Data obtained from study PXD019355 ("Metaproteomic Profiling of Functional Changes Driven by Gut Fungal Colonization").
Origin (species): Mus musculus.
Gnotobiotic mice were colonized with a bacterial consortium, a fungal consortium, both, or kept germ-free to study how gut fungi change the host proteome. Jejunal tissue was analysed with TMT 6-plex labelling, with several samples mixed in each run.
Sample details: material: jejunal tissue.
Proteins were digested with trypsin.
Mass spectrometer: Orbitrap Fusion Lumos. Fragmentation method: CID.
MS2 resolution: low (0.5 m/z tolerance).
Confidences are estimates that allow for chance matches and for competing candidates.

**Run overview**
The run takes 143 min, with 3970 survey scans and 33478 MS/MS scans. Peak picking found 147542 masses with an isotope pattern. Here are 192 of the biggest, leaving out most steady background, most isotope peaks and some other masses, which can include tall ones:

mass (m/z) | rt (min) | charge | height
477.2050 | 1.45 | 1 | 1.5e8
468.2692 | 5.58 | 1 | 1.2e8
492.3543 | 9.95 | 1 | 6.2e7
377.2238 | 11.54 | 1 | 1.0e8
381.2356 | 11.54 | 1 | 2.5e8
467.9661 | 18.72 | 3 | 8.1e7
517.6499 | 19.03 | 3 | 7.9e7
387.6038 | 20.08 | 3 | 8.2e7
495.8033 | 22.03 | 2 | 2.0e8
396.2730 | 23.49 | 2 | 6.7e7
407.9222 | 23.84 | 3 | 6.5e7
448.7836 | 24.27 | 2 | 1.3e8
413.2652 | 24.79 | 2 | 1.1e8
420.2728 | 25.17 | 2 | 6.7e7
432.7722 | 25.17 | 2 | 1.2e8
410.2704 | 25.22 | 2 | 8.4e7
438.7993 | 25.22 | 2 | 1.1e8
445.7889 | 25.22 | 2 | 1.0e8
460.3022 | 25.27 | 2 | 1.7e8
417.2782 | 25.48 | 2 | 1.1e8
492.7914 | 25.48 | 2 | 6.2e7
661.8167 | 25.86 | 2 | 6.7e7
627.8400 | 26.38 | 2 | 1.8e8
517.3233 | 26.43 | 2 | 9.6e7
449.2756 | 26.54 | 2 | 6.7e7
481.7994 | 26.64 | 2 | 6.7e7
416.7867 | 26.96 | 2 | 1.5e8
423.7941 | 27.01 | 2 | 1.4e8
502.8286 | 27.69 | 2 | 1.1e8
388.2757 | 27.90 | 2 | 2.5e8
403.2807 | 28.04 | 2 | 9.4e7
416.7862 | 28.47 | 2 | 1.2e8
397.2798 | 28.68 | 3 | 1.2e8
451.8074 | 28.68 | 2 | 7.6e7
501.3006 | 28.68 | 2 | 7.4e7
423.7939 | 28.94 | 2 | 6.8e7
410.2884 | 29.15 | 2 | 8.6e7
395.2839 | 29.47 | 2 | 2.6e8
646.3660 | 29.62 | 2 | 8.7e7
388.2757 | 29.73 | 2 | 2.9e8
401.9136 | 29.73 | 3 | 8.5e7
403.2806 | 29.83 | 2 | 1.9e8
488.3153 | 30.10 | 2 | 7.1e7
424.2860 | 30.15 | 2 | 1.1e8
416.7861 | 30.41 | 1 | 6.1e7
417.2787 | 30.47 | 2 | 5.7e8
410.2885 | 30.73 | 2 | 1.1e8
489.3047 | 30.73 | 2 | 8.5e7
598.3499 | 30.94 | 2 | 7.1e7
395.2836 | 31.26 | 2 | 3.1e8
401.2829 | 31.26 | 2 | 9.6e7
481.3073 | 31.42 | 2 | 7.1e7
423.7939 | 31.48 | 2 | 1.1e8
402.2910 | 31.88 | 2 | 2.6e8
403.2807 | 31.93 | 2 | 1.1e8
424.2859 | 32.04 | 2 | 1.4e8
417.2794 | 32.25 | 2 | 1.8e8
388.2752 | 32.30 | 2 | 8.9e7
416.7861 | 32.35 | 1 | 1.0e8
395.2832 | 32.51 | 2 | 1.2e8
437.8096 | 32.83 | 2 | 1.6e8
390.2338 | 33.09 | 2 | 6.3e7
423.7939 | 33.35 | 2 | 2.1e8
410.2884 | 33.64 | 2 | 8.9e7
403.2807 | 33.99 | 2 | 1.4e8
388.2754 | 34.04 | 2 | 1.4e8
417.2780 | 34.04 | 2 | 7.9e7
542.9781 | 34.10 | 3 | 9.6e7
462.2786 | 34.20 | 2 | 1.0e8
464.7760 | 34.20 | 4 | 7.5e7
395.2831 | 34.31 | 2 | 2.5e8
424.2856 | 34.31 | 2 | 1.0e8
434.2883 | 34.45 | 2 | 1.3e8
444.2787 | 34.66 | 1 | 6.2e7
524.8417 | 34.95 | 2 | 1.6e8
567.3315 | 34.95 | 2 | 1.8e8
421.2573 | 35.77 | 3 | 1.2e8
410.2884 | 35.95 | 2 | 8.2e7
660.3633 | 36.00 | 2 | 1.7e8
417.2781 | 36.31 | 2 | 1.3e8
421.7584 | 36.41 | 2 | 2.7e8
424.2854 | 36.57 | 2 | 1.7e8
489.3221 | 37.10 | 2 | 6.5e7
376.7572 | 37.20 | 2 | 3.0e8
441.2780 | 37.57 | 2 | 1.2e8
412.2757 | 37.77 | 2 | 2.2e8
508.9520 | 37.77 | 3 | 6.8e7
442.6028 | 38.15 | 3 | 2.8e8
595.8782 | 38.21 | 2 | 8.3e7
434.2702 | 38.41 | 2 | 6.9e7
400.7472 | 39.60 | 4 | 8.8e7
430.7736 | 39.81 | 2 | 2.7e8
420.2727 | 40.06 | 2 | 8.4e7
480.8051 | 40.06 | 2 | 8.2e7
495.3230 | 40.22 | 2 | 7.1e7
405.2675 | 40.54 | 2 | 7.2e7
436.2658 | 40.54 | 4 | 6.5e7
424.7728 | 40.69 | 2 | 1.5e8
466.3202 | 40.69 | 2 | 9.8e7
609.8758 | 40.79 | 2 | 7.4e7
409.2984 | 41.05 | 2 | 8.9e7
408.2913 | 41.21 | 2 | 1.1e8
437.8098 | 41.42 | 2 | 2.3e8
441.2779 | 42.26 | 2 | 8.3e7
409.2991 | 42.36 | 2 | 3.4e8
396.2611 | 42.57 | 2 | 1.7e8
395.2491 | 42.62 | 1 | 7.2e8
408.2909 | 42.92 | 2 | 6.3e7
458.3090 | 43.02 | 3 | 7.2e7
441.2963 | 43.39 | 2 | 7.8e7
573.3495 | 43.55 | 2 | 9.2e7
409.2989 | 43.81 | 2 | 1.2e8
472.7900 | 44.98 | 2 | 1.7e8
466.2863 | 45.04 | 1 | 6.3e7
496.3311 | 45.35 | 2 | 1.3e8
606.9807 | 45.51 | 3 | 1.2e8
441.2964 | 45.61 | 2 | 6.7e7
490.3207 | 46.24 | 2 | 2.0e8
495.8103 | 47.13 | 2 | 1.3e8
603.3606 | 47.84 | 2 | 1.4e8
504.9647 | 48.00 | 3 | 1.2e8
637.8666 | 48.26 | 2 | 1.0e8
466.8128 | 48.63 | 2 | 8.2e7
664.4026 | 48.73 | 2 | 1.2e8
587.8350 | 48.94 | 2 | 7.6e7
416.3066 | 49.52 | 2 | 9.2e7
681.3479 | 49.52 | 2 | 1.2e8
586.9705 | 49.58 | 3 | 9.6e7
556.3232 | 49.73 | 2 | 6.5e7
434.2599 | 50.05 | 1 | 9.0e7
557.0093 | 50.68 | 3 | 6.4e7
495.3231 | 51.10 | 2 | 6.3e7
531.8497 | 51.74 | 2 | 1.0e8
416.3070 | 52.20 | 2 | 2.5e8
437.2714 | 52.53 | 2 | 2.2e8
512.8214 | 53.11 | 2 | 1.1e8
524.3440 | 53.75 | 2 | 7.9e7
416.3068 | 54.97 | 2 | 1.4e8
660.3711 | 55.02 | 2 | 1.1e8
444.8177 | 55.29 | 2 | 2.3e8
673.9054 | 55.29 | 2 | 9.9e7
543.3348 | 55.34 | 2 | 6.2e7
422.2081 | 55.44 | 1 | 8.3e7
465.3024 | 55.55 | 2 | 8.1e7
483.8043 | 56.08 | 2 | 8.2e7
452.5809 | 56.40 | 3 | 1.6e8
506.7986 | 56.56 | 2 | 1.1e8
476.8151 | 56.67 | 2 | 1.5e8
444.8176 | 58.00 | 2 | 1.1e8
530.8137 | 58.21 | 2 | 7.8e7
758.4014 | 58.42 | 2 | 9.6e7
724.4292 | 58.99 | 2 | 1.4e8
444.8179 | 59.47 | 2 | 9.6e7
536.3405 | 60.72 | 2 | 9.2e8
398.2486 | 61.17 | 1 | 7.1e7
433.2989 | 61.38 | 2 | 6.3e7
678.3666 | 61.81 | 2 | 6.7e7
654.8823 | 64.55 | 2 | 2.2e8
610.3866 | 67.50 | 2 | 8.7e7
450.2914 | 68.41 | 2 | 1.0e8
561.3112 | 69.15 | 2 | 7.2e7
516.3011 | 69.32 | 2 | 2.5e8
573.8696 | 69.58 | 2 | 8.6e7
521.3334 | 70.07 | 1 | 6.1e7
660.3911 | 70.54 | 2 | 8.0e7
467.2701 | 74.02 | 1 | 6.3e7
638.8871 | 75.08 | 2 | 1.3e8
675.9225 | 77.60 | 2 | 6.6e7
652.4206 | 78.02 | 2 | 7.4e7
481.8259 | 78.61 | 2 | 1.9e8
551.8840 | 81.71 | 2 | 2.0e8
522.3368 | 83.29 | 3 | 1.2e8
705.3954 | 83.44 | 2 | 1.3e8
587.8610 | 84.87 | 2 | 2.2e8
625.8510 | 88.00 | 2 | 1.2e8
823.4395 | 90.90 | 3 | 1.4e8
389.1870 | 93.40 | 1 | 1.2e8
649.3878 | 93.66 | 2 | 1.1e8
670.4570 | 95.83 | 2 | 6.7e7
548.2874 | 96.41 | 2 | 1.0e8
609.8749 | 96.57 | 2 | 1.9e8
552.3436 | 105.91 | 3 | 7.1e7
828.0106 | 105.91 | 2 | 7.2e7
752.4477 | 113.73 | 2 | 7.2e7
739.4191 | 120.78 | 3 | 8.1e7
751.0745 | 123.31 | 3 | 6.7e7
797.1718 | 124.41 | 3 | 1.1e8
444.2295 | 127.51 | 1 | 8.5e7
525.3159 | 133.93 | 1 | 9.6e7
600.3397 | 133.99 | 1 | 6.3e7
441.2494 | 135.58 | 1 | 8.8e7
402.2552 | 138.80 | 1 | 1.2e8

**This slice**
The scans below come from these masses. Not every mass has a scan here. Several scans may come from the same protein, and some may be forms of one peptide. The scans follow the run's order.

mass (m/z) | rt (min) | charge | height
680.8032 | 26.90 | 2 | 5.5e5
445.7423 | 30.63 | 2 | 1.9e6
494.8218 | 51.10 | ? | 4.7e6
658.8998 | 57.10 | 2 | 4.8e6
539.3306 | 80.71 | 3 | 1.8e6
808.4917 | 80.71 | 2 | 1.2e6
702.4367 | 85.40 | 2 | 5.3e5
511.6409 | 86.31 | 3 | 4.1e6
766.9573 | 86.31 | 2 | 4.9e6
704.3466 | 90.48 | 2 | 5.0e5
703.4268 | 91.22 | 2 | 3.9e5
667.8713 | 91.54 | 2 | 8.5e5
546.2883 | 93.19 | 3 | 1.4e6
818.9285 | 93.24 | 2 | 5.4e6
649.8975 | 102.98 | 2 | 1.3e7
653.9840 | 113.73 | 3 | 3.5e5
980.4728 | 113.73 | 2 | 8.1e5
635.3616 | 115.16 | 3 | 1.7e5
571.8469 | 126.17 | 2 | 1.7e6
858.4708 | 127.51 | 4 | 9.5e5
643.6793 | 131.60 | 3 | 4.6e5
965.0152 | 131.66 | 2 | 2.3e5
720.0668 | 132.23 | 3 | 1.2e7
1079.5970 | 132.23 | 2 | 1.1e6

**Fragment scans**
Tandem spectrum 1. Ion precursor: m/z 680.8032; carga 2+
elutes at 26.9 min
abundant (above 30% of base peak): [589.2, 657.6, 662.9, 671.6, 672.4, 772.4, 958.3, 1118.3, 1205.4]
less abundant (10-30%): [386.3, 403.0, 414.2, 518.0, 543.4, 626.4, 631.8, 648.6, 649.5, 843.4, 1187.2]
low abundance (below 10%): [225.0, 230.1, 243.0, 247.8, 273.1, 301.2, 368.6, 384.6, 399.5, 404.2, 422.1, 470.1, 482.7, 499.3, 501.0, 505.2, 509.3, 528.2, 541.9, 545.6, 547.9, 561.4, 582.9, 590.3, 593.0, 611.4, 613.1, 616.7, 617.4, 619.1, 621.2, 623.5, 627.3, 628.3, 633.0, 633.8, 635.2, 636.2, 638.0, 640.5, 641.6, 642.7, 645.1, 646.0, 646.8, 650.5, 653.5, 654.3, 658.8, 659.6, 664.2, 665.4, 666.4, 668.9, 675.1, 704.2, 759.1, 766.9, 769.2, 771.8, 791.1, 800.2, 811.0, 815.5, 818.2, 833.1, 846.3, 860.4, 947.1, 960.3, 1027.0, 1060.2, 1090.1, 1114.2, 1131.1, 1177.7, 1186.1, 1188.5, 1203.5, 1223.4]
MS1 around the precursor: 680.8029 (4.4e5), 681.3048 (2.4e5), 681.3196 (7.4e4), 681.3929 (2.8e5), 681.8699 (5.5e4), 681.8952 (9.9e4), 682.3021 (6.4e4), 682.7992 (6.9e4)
Possible sequences:
#1 [+229.1629]-ALENDADC[+57.0215]SH (99%)
Peak assignments: 243.0 y(2), 403.0 y(3), 518.0 y(4), 589.2 y(5), 704.2 y(6), 818.2 y(7), 947.1 y(8), 301.2 b(1), 414.2 b(2), 543.4 b(3), 657.6 b(4), 772.4 b(5), 843.4 b(6), 958.3 b(7), 1118.3 b(8), 1205.4 b(9), 225.0 y(2)-H2O, 800.2 y(7)-H2O, 1187.2 b(9)-H2O, 273.1 a(1), 386.3 a(2), 671.6 precursor-H2O++, 404.2 y(3) 13C, 590.3 y(5) 13C

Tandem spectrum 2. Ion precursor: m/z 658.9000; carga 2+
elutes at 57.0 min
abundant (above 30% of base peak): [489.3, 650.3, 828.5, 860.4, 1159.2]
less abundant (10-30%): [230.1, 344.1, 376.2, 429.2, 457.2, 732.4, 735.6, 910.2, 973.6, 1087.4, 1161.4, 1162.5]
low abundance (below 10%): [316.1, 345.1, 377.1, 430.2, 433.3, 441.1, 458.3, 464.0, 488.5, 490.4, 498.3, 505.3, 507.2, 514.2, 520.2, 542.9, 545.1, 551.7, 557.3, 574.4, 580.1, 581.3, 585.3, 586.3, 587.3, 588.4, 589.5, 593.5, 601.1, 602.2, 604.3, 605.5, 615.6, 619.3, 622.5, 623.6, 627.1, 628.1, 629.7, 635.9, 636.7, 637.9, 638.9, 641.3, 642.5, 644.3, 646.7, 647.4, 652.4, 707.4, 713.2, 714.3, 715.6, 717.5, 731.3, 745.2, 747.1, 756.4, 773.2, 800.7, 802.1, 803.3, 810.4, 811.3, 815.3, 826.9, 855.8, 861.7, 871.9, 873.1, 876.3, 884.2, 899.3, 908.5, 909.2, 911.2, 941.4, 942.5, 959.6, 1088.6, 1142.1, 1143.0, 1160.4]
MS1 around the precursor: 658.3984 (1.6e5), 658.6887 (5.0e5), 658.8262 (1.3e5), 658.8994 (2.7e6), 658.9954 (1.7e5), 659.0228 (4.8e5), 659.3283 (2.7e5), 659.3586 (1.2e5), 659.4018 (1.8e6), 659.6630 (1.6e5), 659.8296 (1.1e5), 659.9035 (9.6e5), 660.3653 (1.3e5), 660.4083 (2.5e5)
Possible sequences:
#1 [+229.1629]-NIGAQDLK[+229.1629] (99%)
Peak assignments: 376.2 y(1), 489.3 y(2), 604.3 y(3), 732.4 y(4), 860.4 y(6), 973.6 y(7), 344.1 b(1), 457.2 b(2), 514.2 b(3), 585.3 b(4), 828.5 b(6), 941.4 b(7), 587.3 y(3)-NH3, 810.4 b(6)-H2O, 811.3 b(6)-NH3, 316.1 a(1), 429.2 a(2), 377.1 y(1) 13C, 458.3 b(2) 13C, 490.4 y(2) 13C, 588.4 y(3)-NH3 13C, 942.5 b(7) 13C

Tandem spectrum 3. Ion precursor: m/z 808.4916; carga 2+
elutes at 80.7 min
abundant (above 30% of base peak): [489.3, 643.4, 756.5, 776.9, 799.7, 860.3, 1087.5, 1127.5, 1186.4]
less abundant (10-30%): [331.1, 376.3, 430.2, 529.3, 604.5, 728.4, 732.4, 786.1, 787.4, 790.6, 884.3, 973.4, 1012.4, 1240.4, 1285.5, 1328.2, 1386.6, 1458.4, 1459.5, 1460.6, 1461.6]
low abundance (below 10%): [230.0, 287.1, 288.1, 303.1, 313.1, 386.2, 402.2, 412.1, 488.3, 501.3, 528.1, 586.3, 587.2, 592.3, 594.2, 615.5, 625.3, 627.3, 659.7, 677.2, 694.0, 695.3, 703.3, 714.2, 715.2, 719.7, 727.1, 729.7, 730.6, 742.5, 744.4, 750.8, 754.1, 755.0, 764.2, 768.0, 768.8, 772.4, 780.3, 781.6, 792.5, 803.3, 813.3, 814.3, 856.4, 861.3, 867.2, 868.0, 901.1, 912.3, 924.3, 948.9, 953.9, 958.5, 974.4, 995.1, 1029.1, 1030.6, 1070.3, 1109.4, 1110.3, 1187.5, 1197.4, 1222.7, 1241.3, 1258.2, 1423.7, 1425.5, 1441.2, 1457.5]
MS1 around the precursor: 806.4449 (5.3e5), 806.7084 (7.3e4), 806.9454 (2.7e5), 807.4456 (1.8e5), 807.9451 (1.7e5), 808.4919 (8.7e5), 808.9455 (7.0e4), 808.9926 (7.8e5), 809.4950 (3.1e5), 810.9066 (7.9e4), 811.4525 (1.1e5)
Compared with scan 2, this peptide measures about 299.18 Da heavier. Recurring here: that scan's y(1), y(2), y(3), y(4), y(6) and y(7). Shifted by that mass: that scan's b(1) to 643.4 (b(4) here), b(2) to 756.5 (b(5) here), b(3) to 813.3 (b(6) here), b(4) to 884.3 (b(7) here), b(6) to 1127.5 (b(9) here).
Possible sequences:
#1 [+229.1629]-TVVNIGAQDLK[+229.1629] (99%)
Peak assignments: 376.3 y(1), 489.3 y(2), 604.5 y(3), 732.4 y(4), 803.3 y(5), 860.3 y(6), 973.4 y(7), 1087.5 y(8), 1186.4 y(9), 1285.5 y(10), 331.1 b(1), 430.2 b(2), 529.3 b(3), 643.4 b(4), 756.5 b(5), 813.3 b(6), 884.3 b(7), 1012.4 b(8), 1127.5 b(9), 1240.4 b(10), 586.3 y(3)-H2O, 715.2 y(4)-NH3, 412.1 b(2)-H2O, 625.3 b(4)-H2O, 1222.7 b(10)-H2O, 303.1 a(1), 501.3 a(3), 728.4 a(5), 799.7 precursor-H2O++, 814.3 b(6) 13C, 861.3 y(6) 13C, 974.4 y(7) 13C, 1187.5 y(9) 13C, 1241.3 b(10) 13C

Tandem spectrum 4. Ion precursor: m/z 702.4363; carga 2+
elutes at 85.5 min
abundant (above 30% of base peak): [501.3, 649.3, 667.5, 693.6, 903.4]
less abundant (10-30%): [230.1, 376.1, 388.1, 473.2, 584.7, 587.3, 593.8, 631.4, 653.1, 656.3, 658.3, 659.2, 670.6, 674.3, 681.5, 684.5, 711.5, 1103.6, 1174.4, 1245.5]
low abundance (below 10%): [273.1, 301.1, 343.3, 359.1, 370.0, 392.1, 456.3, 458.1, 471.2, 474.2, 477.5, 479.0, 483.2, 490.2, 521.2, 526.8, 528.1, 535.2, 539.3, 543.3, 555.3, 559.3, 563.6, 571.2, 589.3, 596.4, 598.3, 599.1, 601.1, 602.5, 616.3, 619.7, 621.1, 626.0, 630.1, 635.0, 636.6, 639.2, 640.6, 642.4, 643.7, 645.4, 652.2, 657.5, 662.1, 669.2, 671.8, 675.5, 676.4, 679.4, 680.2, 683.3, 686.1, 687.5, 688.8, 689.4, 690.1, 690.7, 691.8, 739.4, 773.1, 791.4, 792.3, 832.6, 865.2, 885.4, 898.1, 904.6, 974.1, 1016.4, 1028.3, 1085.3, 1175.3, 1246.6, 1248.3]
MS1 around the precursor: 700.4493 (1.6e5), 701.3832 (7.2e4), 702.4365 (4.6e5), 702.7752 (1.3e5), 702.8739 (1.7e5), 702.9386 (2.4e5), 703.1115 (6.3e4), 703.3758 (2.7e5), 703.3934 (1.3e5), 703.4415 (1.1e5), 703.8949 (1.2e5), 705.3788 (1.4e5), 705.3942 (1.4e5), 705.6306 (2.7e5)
Possible sequences:
#1 [+229.1629]-ASLPLPGYK[+229.1629] (99%)
Peak assignments: 376.1 y(1), 539.3 y(2), 596.4 y(3), 903.4 y(6), 1103.6 y(8), 301.1 b(1), 388.1 b(2), 501.3 b(3), 598.3 b(4), 711.5 b(5), 483.2 b(3)-H2O, 273.1 a(1), 473.2 a(3), 904.6 y(6) 13C

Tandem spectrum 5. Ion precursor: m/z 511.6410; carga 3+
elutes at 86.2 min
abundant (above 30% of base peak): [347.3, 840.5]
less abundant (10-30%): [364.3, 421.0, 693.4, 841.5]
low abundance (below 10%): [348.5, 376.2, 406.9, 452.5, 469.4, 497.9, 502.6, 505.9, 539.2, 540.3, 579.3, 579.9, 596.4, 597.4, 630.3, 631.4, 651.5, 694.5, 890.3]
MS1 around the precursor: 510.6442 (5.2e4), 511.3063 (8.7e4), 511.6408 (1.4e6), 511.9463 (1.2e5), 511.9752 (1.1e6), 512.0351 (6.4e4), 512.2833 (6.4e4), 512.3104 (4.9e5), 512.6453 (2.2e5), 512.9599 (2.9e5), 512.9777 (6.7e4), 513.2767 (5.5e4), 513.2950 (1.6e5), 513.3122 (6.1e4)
Relative to scan 4, the neutral mass is about 129.04 Da heavier. Shared peaks include scan 4's y(1), y(2) and y(3). Moved by the same mass: scan 4's b(3) to 630.3 (b(4) here), b(5) to 840.5 (b(6) here).
Possible sequences:
#1 [+229.1629]-EASLPLPGYK[+229.1629] (99%)
Peak assignments: 376.2 y(1), 539.2 y(2), 596.4 y(3), 693.4 y(4), 347.3 y(4)++, 452.5 y(6)++, 630.3 b(4), 364.3 b(5)++, 840.5 b(6), 421.0 b(6)++, 469.4 b(7)++, 497.9 b(8)++, 505.9 precursor-H2O+++, 540.3 y(2) 13C, 597.4 y(3) 13C, 631.4 b(4) 13C, 694.5 y(4) 13C, 841.5 b(6) 13C

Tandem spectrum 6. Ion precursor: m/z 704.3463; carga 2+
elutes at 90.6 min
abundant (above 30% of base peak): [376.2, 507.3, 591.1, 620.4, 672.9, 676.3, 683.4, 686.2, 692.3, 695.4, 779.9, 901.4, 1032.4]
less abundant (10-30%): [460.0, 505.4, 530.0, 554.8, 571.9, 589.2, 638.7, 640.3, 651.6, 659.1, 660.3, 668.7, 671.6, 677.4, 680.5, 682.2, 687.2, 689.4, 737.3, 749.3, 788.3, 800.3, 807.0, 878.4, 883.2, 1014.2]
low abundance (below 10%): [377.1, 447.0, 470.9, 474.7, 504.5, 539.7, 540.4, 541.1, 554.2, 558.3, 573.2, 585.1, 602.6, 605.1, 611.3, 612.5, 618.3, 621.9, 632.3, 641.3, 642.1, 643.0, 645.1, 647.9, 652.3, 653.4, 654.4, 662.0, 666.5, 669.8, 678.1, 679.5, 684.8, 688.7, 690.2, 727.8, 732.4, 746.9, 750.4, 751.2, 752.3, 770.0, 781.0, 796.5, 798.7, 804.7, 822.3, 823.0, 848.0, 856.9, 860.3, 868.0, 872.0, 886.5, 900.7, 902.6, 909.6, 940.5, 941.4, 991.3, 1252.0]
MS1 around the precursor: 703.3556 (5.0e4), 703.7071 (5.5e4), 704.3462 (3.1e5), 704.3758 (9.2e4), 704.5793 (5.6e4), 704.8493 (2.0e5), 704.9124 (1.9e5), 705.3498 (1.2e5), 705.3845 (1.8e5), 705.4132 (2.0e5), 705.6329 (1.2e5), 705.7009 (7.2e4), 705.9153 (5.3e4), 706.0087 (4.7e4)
Possible sequences:
#1 DGEDLEELMK[+229.1629] (99%)
Peak assignments: 376.2 y(1), 507.3 y(2), 620.4 y(3), 749.3 y(4), 878.4 y(5), 530.0 b(5), 659.1 b(6), 788.3 b(7), 901.4 b(8), 1032.4 b(9), 732.4 y(4)-NH3, 883.2 b(8)-H2O, 695.4 precursor-H2O++, 377.1 y(1) 13C, 750.4 y(4) 13C, 902.6 b(8) 13C

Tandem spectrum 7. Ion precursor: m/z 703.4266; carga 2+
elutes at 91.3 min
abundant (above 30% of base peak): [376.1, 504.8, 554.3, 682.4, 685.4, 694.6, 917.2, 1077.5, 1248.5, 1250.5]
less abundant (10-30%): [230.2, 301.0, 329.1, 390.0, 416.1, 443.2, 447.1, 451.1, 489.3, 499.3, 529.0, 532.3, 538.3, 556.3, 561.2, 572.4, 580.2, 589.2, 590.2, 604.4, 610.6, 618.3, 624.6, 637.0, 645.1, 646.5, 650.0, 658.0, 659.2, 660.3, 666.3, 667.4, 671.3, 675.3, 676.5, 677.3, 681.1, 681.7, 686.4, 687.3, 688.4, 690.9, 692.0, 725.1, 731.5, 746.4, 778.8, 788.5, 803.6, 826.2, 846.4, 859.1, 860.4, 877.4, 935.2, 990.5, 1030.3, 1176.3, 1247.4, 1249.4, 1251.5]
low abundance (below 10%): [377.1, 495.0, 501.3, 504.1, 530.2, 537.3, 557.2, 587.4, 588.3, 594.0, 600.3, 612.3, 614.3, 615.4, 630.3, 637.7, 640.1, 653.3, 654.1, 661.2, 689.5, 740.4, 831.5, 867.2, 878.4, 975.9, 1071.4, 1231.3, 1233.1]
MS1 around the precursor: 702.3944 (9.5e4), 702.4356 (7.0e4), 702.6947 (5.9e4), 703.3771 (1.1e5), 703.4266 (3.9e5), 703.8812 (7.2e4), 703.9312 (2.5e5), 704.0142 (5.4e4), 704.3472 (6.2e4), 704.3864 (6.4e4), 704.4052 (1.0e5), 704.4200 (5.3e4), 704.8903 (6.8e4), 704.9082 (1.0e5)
Possible sequences:
#1 [+229.1629]-VSLMQELK[+229.1629] (99%)
Peak assignments: 376.1 y(1), 489.3 y(2), 618.3 y(3), 746.4 y(4), 877.4 y(5), 990.5 y(6), 1077.5 y(7), 329.1 b(1), 416.1 b(2), 660.3 b(4), 501.3 a(3), 694.6 precursor-H2O++, 377.1 y(1) 13C, 661.2 b(4) 13C, 878.4 y(5) 13C

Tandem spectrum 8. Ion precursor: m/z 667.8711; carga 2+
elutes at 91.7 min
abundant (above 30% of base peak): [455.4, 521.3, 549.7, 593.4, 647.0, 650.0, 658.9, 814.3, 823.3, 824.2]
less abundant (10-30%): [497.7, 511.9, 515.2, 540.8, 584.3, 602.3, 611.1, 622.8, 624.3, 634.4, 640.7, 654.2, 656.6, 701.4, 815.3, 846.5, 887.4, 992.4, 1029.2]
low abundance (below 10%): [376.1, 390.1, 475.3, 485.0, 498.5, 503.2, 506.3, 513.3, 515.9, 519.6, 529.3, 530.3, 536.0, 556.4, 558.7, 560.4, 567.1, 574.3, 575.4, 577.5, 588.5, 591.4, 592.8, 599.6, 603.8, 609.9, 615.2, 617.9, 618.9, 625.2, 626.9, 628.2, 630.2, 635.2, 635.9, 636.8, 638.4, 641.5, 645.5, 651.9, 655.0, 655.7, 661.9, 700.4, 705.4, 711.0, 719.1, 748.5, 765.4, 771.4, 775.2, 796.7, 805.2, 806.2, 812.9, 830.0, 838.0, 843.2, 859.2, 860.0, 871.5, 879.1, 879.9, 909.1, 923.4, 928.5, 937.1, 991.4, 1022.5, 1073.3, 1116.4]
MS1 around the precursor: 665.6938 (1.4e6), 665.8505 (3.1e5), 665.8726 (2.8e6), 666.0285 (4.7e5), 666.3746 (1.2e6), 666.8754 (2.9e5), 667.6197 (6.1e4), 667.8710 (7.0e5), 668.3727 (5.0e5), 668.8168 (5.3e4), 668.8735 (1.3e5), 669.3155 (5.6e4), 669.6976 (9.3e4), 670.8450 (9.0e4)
Possible sequences:
#1 [+229.1629]-EGITAIGGTSSI (99%)
Peak assignments: 521.3 y(6), 634.4 y(7), 705.4 y(8), 529.3 b(3), 701.4 b(5), 871.5 b(7), 928.5 b(8), 602.3 a(4), 658.9 precursor-H2O++, 530.3 b(3) 13C

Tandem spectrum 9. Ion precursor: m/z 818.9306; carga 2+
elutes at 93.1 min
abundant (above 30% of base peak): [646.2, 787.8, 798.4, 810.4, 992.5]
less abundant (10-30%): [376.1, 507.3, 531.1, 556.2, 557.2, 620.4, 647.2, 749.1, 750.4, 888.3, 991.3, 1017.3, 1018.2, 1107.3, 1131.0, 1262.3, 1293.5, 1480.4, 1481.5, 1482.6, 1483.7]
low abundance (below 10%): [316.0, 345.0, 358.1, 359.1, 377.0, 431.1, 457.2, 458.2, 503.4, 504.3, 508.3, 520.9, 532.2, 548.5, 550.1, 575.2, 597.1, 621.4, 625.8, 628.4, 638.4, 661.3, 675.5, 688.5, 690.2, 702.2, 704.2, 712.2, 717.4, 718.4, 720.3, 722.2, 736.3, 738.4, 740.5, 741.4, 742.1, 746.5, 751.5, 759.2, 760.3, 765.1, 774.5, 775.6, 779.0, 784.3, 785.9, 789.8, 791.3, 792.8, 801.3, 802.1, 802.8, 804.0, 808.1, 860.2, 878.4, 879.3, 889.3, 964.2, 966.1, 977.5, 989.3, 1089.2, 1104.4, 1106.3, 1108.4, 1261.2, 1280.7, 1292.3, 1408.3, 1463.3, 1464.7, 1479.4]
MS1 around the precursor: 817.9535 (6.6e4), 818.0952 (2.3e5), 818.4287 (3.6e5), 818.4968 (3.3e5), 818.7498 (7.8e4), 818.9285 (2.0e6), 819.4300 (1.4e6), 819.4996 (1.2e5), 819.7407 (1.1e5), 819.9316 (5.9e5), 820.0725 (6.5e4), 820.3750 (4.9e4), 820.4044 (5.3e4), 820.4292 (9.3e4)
Relative to scan 6, this peptide measures about 229.17 Da heavier. Shared peaks include that scan's y(1), y(2), y(3), y(4) and y(5). Moved by the same mass: scan 6's b(5) to 759.2, b(6) to 888.3, b(7) to 1017.3.
Possible sequences:
#1 [+229.1629]-DGEDLEELMK[+229.1629] (99%)
Peak assignments: 376.1 y(1), 507.3 y(2), 620.4 y(3), 749.1 y(4), 878.4 y(5), 991.3 y(6), 345.0 b(1), 531.1 b(3), 646.2 b(4), 759.2 b(5), 888.3 b(6), 1017.3 b(7), 358.1 y(1)-H2O, 741.4 b(5)-H2O, 377.0 y(1) 13C, 508.3 y(2) 13C, 532.2 b(3) 13C, 621.4 y(3) 13C, 647.2 b(4) 13C, 889.3 b(6) 13C

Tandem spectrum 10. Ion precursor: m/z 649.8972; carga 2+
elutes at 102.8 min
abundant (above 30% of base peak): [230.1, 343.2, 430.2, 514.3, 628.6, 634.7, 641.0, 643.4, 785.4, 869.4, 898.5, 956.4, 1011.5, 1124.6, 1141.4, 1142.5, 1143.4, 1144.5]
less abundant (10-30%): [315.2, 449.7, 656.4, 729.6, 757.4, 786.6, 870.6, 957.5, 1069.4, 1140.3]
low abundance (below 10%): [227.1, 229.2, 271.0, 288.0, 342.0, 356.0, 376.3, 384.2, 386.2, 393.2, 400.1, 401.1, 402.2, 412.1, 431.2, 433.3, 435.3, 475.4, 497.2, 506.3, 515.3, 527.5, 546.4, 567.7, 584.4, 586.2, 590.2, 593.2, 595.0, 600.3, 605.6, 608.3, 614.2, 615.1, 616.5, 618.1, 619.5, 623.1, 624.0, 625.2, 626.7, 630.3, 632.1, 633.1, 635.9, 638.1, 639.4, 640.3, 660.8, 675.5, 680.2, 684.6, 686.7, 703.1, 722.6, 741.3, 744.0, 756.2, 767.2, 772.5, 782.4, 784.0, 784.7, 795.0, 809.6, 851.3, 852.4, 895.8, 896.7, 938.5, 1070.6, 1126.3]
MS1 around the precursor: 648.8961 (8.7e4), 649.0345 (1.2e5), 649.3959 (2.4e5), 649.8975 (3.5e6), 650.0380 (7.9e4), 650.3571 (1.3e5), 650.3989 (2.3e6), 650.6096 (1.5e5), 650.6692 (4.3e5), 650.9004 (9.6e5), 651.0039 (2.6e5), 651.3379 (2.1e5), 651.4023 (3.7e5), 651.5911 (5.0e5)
Possible sequences:
#1 [+229.1629]-LSPEELLLR (99%)
Peak assignments: 514.3 y(4), 643.4 y(5), 772.5 y(6), 869.4 y(7), 956.4 y(8), 343.2 b(1), 430.2 b(2), 656.4 b(4), 785.4 b(5), 898.5 b(6), 1011.5 b(7), 1124.6 b(8), 938.5 y(8)-H2O, 315.2 a(1), 402.2 a(2), 757.4 a(5), 641.0 precursor-H2O++, 431.2 b(2) 13C, 515.3 y(4) 13C, 870.6 y(7) 13C, 957.5 y(8) 13C

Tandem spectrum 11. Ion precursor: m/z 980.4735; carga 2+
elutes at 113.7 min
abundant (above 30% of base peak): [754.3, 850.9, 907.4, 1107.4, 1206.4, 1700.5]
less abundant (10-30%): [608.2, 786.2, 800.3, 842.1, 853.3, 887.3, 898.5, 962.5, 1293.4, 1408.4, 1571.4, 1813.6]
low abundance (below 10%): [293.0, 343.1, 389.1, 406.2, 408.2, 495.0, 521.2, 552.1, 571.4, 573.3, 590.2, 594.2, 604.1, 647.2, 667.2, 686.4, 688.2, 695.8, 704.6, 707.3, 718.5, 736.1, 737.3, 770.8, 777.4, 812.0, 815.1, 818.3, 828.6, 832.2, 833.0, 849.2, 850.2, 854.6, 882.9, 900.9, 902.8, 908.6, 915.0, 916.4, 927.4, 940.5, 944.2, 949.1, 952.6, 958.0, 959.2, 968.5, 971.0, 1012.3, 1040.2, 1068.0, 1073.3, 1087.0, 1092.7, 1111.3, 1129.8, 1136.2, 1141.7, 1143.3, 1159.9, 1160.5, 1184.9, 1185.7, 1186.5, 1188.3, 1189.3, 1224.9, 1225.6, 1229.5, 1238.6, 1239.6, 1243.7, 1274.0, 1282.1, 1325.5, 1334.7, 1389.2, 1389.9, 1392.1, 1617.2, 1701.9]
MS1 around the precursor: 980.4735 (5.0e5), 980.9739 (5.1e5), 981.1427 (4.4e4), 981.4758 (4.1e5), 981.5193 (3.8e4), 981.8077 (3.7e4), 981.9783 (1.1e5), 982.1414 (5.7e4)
Possible sequences:
#1 [+229.1629]-IDIDNSGYVSDYELQ (99%)
Peak assignments: 389.1 y(3), 552.1 y(4), 667.2 y(5), 754.3 y(6), 853.3 y(7), 1073.3 y(9), 343.1 b(1), 571.4 b(3), 686.4 b(4), 800.3 b(5), 887.3 b(6), 944.2 b(7), 1107.4 b(8), 1206.4 b(9), 1293.4 b(10), 1408.4 b(11), 1571.4 b(12), 1700.5 b(13), 1813.6 b(14), 736.1 y(6)-H2O, 1143.3 y(10)-NH3, 927.4 b(7)-NH3, 1188.3 b(9)-H2O, 1189.3 b(9)-NH3

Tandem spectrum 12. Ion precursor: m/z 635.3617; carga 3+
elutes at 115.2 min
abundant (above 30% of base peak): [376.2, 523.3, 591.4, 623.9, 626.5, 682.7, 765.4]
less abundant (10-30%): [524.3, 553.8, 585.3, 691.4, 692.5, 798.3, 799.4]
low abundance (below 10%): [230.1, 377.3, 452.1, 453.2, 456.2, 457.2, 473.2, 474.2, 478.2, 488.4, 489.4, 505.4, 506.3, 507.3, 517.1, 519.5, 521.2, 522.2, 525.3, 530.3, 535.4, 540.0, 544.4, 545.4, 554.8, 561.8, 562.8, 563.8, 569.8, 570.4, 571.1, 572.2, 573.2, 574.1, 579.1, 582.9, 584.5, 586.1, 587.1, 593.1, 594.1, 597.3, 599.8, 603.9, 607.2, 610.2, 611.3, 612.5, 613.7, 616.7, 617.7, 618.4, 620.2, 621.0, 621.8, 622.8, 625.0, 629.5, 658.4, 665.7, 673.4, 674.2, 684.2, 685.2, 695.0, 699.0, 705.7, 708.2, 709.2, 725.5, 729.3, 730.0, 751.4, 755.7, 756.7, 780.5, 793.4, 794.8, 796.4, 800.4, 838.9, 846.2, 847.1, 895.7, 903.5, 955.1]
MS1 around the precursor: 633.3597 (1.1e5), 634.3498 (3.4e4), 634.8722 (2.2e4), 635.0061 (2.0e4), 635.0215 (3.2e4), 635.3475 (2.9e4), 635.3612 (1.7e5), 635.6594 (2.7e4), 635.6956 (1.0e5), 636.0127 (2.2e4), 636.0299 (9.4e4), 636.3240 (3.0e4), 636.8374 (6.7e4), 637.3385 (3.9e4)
Possible sequences:
#1 [+229.1629]-LLPMNPNDGSLFK[+229.1629] (99%)
Peak assignments: 376.2 y(1), 523.3 y(2), 456.2 b(2), 798.3 b(5), 591.4 b(9)++, 691.4 b(11)++, 535.4 b(3)-H2O, 553.8 y(8)++ or b(8)-H2O++, 377.3 y(1) 13C, 524.3 y(2) 13C

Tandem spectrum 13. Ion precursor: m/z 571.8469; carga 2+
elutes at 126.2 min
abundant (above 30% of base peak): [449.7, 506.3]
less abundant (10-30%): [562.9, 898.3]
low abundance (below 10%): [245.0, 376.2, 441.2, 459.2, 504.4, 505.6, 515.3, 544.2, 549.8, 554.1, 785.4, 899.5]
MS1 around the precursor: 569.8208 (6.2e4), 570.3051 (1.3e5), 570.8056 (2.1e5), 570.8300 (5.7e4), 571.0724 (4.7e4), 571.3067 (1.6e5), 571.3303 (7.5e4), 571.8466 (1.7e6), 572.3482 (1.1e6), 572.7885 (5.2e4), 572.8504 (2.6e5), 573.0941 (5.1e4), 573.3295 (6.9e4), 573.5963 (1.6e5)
Possible sequences:
#1 [+229.1629]-LSPEELLL (70%)
#2 another sequence or form (30%)
Peak assignments: 245.0 y(2), 785.4 b(5), 898.3 b(6), 562.9 precursor-H2O++, 899.5 b(6) 13C

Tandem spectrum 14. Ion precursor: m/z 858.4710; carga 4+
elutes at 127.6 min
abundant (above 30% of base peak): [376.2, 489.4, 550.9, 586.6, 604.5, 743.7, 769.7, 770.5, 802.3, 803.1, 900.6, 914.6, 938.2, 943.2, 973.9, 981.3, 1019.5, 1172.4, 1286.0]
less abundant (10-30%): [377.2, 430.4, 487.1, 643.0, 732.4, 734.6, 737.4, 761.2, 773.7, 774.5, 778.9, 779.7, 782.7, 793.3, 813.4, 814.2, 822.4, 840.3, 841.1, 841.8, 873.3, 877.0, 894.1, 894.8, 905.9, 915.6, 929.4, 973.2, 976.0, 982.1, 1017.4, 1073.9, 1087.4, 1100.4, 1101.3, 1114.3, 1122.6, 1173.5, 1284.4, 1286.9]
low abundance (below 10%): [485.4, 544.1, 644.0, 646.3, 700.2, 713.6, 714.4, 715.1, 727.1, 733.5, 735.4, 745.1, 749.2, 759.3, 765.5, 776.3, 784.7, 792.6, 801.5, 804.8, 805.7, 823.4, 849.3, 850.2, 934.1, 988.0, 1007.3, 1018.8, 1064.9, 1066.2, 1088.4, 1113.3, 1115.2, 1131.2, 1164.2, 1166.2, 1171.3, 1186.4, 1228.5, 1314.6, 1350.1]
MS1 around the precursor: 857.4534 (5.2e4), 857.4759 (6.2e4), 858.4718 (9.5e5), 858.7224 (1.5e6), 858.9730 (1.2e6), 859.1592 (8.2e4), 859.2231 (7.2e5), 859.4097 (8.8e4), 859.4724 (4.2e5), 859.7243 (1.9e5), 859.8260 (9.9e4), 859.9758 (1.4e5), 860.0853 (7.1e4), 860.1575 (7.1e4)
Compared with scan 3, the neutral mass is about 1814.89 Da heavier. The peaks in common include scan 3's b(2), y(1), y(2), y(3) and y(4).
Possible sequences:
#1 [+229.1629]-TVSENLNLALNSASAIGC[+57.0215]TVVNIGAQDLK[+229.1629] (99%)
Peak assignments: 376.2 y(1), 489.4 y(2), 604.5 y(3), 732.4 y(4), 894.8 y(15)++, 938.2 y(16)++, 1017.4 y(18)++, 1166.2 y(21)++, 430.4 b(2), 646.3 b(4), 822.4 b(14)++, 914.6 b(16)++, 943.2 b(17)++, 1172.4 b(21)++, 1314.6 b(24)++, 1350.1 b(25)++, 714.4 y(4)-H2O, 973.9 y(17)++ or y(7), 1073.9 b(19)++ or y(19)++, 1286.0 y(10) or b(23)++, 377.2 y(1) 13C, 733.5 y(4) 13C

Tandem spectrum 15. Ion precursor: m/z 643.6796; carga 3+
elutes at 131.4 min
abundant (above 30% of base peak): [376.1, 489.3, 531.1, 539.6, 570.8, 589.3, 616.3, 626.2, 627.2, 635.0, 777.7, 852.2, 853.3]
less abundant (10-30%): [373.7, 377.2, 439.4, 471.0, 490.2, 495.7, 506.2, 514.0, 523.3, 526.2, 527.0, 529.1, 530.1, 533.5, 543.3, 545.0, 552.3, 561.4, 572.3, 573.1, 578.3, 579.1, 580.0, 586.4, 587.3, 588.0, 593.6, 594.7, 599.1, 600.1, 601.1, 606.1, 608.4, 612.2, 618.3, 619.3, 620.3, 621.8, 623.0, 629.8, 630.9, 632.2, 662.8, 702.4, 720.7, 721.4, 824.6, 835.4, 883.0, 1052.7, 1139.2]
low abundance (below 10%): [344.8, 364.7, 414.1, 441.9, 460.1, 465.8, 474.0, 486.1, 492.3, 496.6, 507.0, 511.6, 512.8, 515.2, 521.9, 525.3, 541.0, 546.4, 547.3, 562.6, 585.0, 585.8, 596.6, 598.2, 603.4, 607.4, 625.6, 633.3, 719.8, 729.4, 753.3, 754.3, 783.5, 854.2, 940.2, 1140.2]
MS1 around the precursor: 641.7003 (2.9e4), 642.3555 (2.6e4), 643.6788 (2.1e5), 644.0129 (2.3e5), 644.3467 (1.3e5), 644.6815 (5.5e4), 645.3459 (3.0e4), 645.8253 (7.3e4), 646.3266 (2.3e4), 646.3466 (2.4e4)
Against scan 7, the neutral mass is about 523.18 Da heavier. Recurring here: that scan's y(1), y(2) and y(3). Shifted by that mass: scan 7's b(1) to 852.2 (b(7) here).
Possible sequences:
#1 ISFEEFVSLMQELK[+229.1629] (99%)
Peak assignments: 376.1 y(1), 489.3 y(2), 618.3 y(3), 539.6 y(7)++, 589.3 y(8)++, 606.1 b(5), 753.3 b(6), 852.2 b(7), 720.7 b(12)++, 777.7 b(13)++, 729.4 y(4)-NH3, 460.1 b(4)-NH3, 377.2 y(1) 13C, 490.2 y(2) 13C

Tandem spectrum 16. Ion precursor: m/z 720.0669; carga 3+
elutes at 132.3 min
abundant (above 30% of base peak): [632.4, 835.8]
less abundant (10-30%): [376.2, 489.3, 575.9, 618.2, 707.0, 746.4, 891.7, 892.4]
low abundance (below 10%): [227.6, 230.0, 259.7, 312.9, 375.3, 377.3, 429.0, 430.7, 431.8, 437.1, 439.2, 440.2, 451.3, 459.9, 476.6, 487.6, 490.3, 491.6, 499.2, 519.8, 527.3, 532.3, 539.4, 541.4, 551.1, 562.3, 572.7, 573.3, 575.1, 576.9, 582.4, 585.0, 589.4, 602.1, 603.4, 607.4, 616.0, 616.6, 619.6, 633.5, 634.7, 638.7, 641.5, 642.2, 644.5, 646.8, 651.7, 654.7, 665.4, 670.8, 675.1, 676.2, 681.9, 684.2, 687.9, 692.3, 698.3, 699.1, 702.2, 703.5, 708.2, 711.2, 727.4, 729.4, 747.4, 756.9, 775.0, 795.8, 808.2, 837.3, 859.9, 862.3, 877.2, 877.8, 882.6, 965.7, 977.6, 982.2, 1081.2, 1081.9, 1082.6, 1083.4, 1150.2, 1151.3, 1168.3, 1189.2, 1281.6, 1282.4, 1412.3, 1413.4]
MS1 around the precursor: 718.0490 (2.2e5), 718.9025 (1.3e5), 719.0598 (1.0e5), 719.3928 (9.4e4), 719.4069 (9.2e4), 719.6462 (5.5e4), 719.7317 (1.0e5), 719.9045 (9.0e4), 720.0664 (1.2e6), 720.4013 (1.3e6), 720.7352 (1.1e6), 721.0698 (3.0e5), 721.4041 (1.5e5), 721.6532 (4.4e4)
Relative to scan 15, the neutral mass is about 229.16 Da heavier. The peaks in common include scan 15's y(1), y(2), y(3) and y(7)++. Moved by the same mass, divided by the ion's charge: scan 15's b(12)++ to 835.8, b(13)++ to 892.4.
Possible sequences:
#1 [+229.1629]-ISFEEFVSLMQELK[+229.1629] (99%)
Peak assignments: 376.2 y(1), 489.3 y(2), 618.2 y(3), 746.4 y(4), 539.4 y(7)++, 541.4 b(7)++, 585.0 b(8)++, 1281.6 b(9), 641.5 b(9)++, 707.0 b(10)++, 835.8 b(12)++, 892.4 b(13)++, 729.4 y(4)-NH3, 575.9 b(8)-H2O++, 632.4 b(9)-H2O++, 377.3 y(1) 13C, 490.3 y(2) 13C, 747.4 y(4) 13C, 1282.4 b(9) 13C

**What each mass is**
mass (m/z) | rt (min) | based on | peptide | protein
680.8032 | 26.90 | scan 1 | [+229.1629]-ALENDADC[+57.0215]SH | Pls1
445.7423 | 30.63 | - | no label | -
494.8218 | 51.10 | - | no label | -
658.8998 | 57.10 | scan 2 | [+229.1629]-NIGAQDLK[+229.1629] | Pls1
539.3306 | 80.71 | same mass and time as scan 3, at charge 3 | [+229.1629]-TVVNIGAQDLK[+229.1629] | Pls1
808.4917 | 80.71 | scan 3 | [+229.1629]-TVVNIGAQDLK[+229.1629] | Pls1
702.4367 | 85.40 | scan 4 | [+229.1629]-ASLPLPGYK[+229.1629] | Pls1
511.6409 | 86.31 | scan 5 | [+229.1629]-EASLPLPGYK[+229.1629] | Pls1
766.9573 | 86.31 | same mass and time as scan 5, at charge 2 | [+229.1629]-EASLPLPGYK[+229.1629] | Pls1
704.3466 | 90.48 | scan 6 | DGEDLEELMK[+229.1629] | Pls1
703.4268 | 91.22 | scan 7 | [+229.1629]-VSLMQELK[+229.1629] | Pls1
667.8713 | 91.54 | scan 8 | [+229.1629]-EGITAIGGTSSI | Pls1
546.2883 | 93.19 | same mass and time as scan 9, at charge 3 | [+229.1629]-DGEDLEELMK[+229.1629] | Pls1
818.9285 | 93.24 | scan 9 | [+229.1629]-DGEDLEELMK[+229.1629] | Pls1
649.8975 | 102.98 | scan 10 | [+229.1629]-LSPEELLLR | Pls1 (or a close relative)
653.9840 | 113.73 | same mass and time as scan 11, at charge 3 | [+229.1629]-IDIDNSGYVSDYELQ | Pls1
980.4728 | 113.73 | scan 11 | [+229.1629]-IDIDNSGYVSDYELQ | Pls1
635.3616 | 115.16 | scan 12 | [+229.1629]-LLPMNPNDGSLFK[+229.1629] | Pls1
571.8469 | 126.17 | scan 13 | [+229.1629]-LSPEELLL (uncertain) | Pls1 (or a close relative), if the peptide is right
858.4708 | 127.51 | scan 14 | [+229.1629]-TVSENLNLALNSASAIGC[+57.0215]TVVNIGAQDLK[+229.1629] | Pls1
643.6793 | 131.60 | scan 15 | ISFEEFVSLMQELK[+229.1629] | Pls1
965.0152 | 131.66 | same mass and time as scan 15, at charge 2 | ISFEEFVSLMQELK[+229.1629] | Pls1
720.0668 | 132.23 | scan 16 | [+229.1629]-ISFEEFVSLMQELK[+229.1629] | Pls1
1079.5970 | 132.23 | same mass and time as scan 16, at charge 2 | [+229.1629]-ISFEEFVSLMQELK[+229.1629] | Pls1

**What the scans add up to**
- Scans 1, 2, 3, 4, 5, 6, 7, 8, 9, 10, 11, 12, 14, 15 and 16: 13 peptides of Plastin-1 (Pls1, Q3V0K9). These scans cover residues 23-37, 42-51, 71-84, 100-111, 135-157, 191-219 and 256-274 of its 630 residues. 1 of the peptides could also come from a close relative. Scan 13 may belong here too.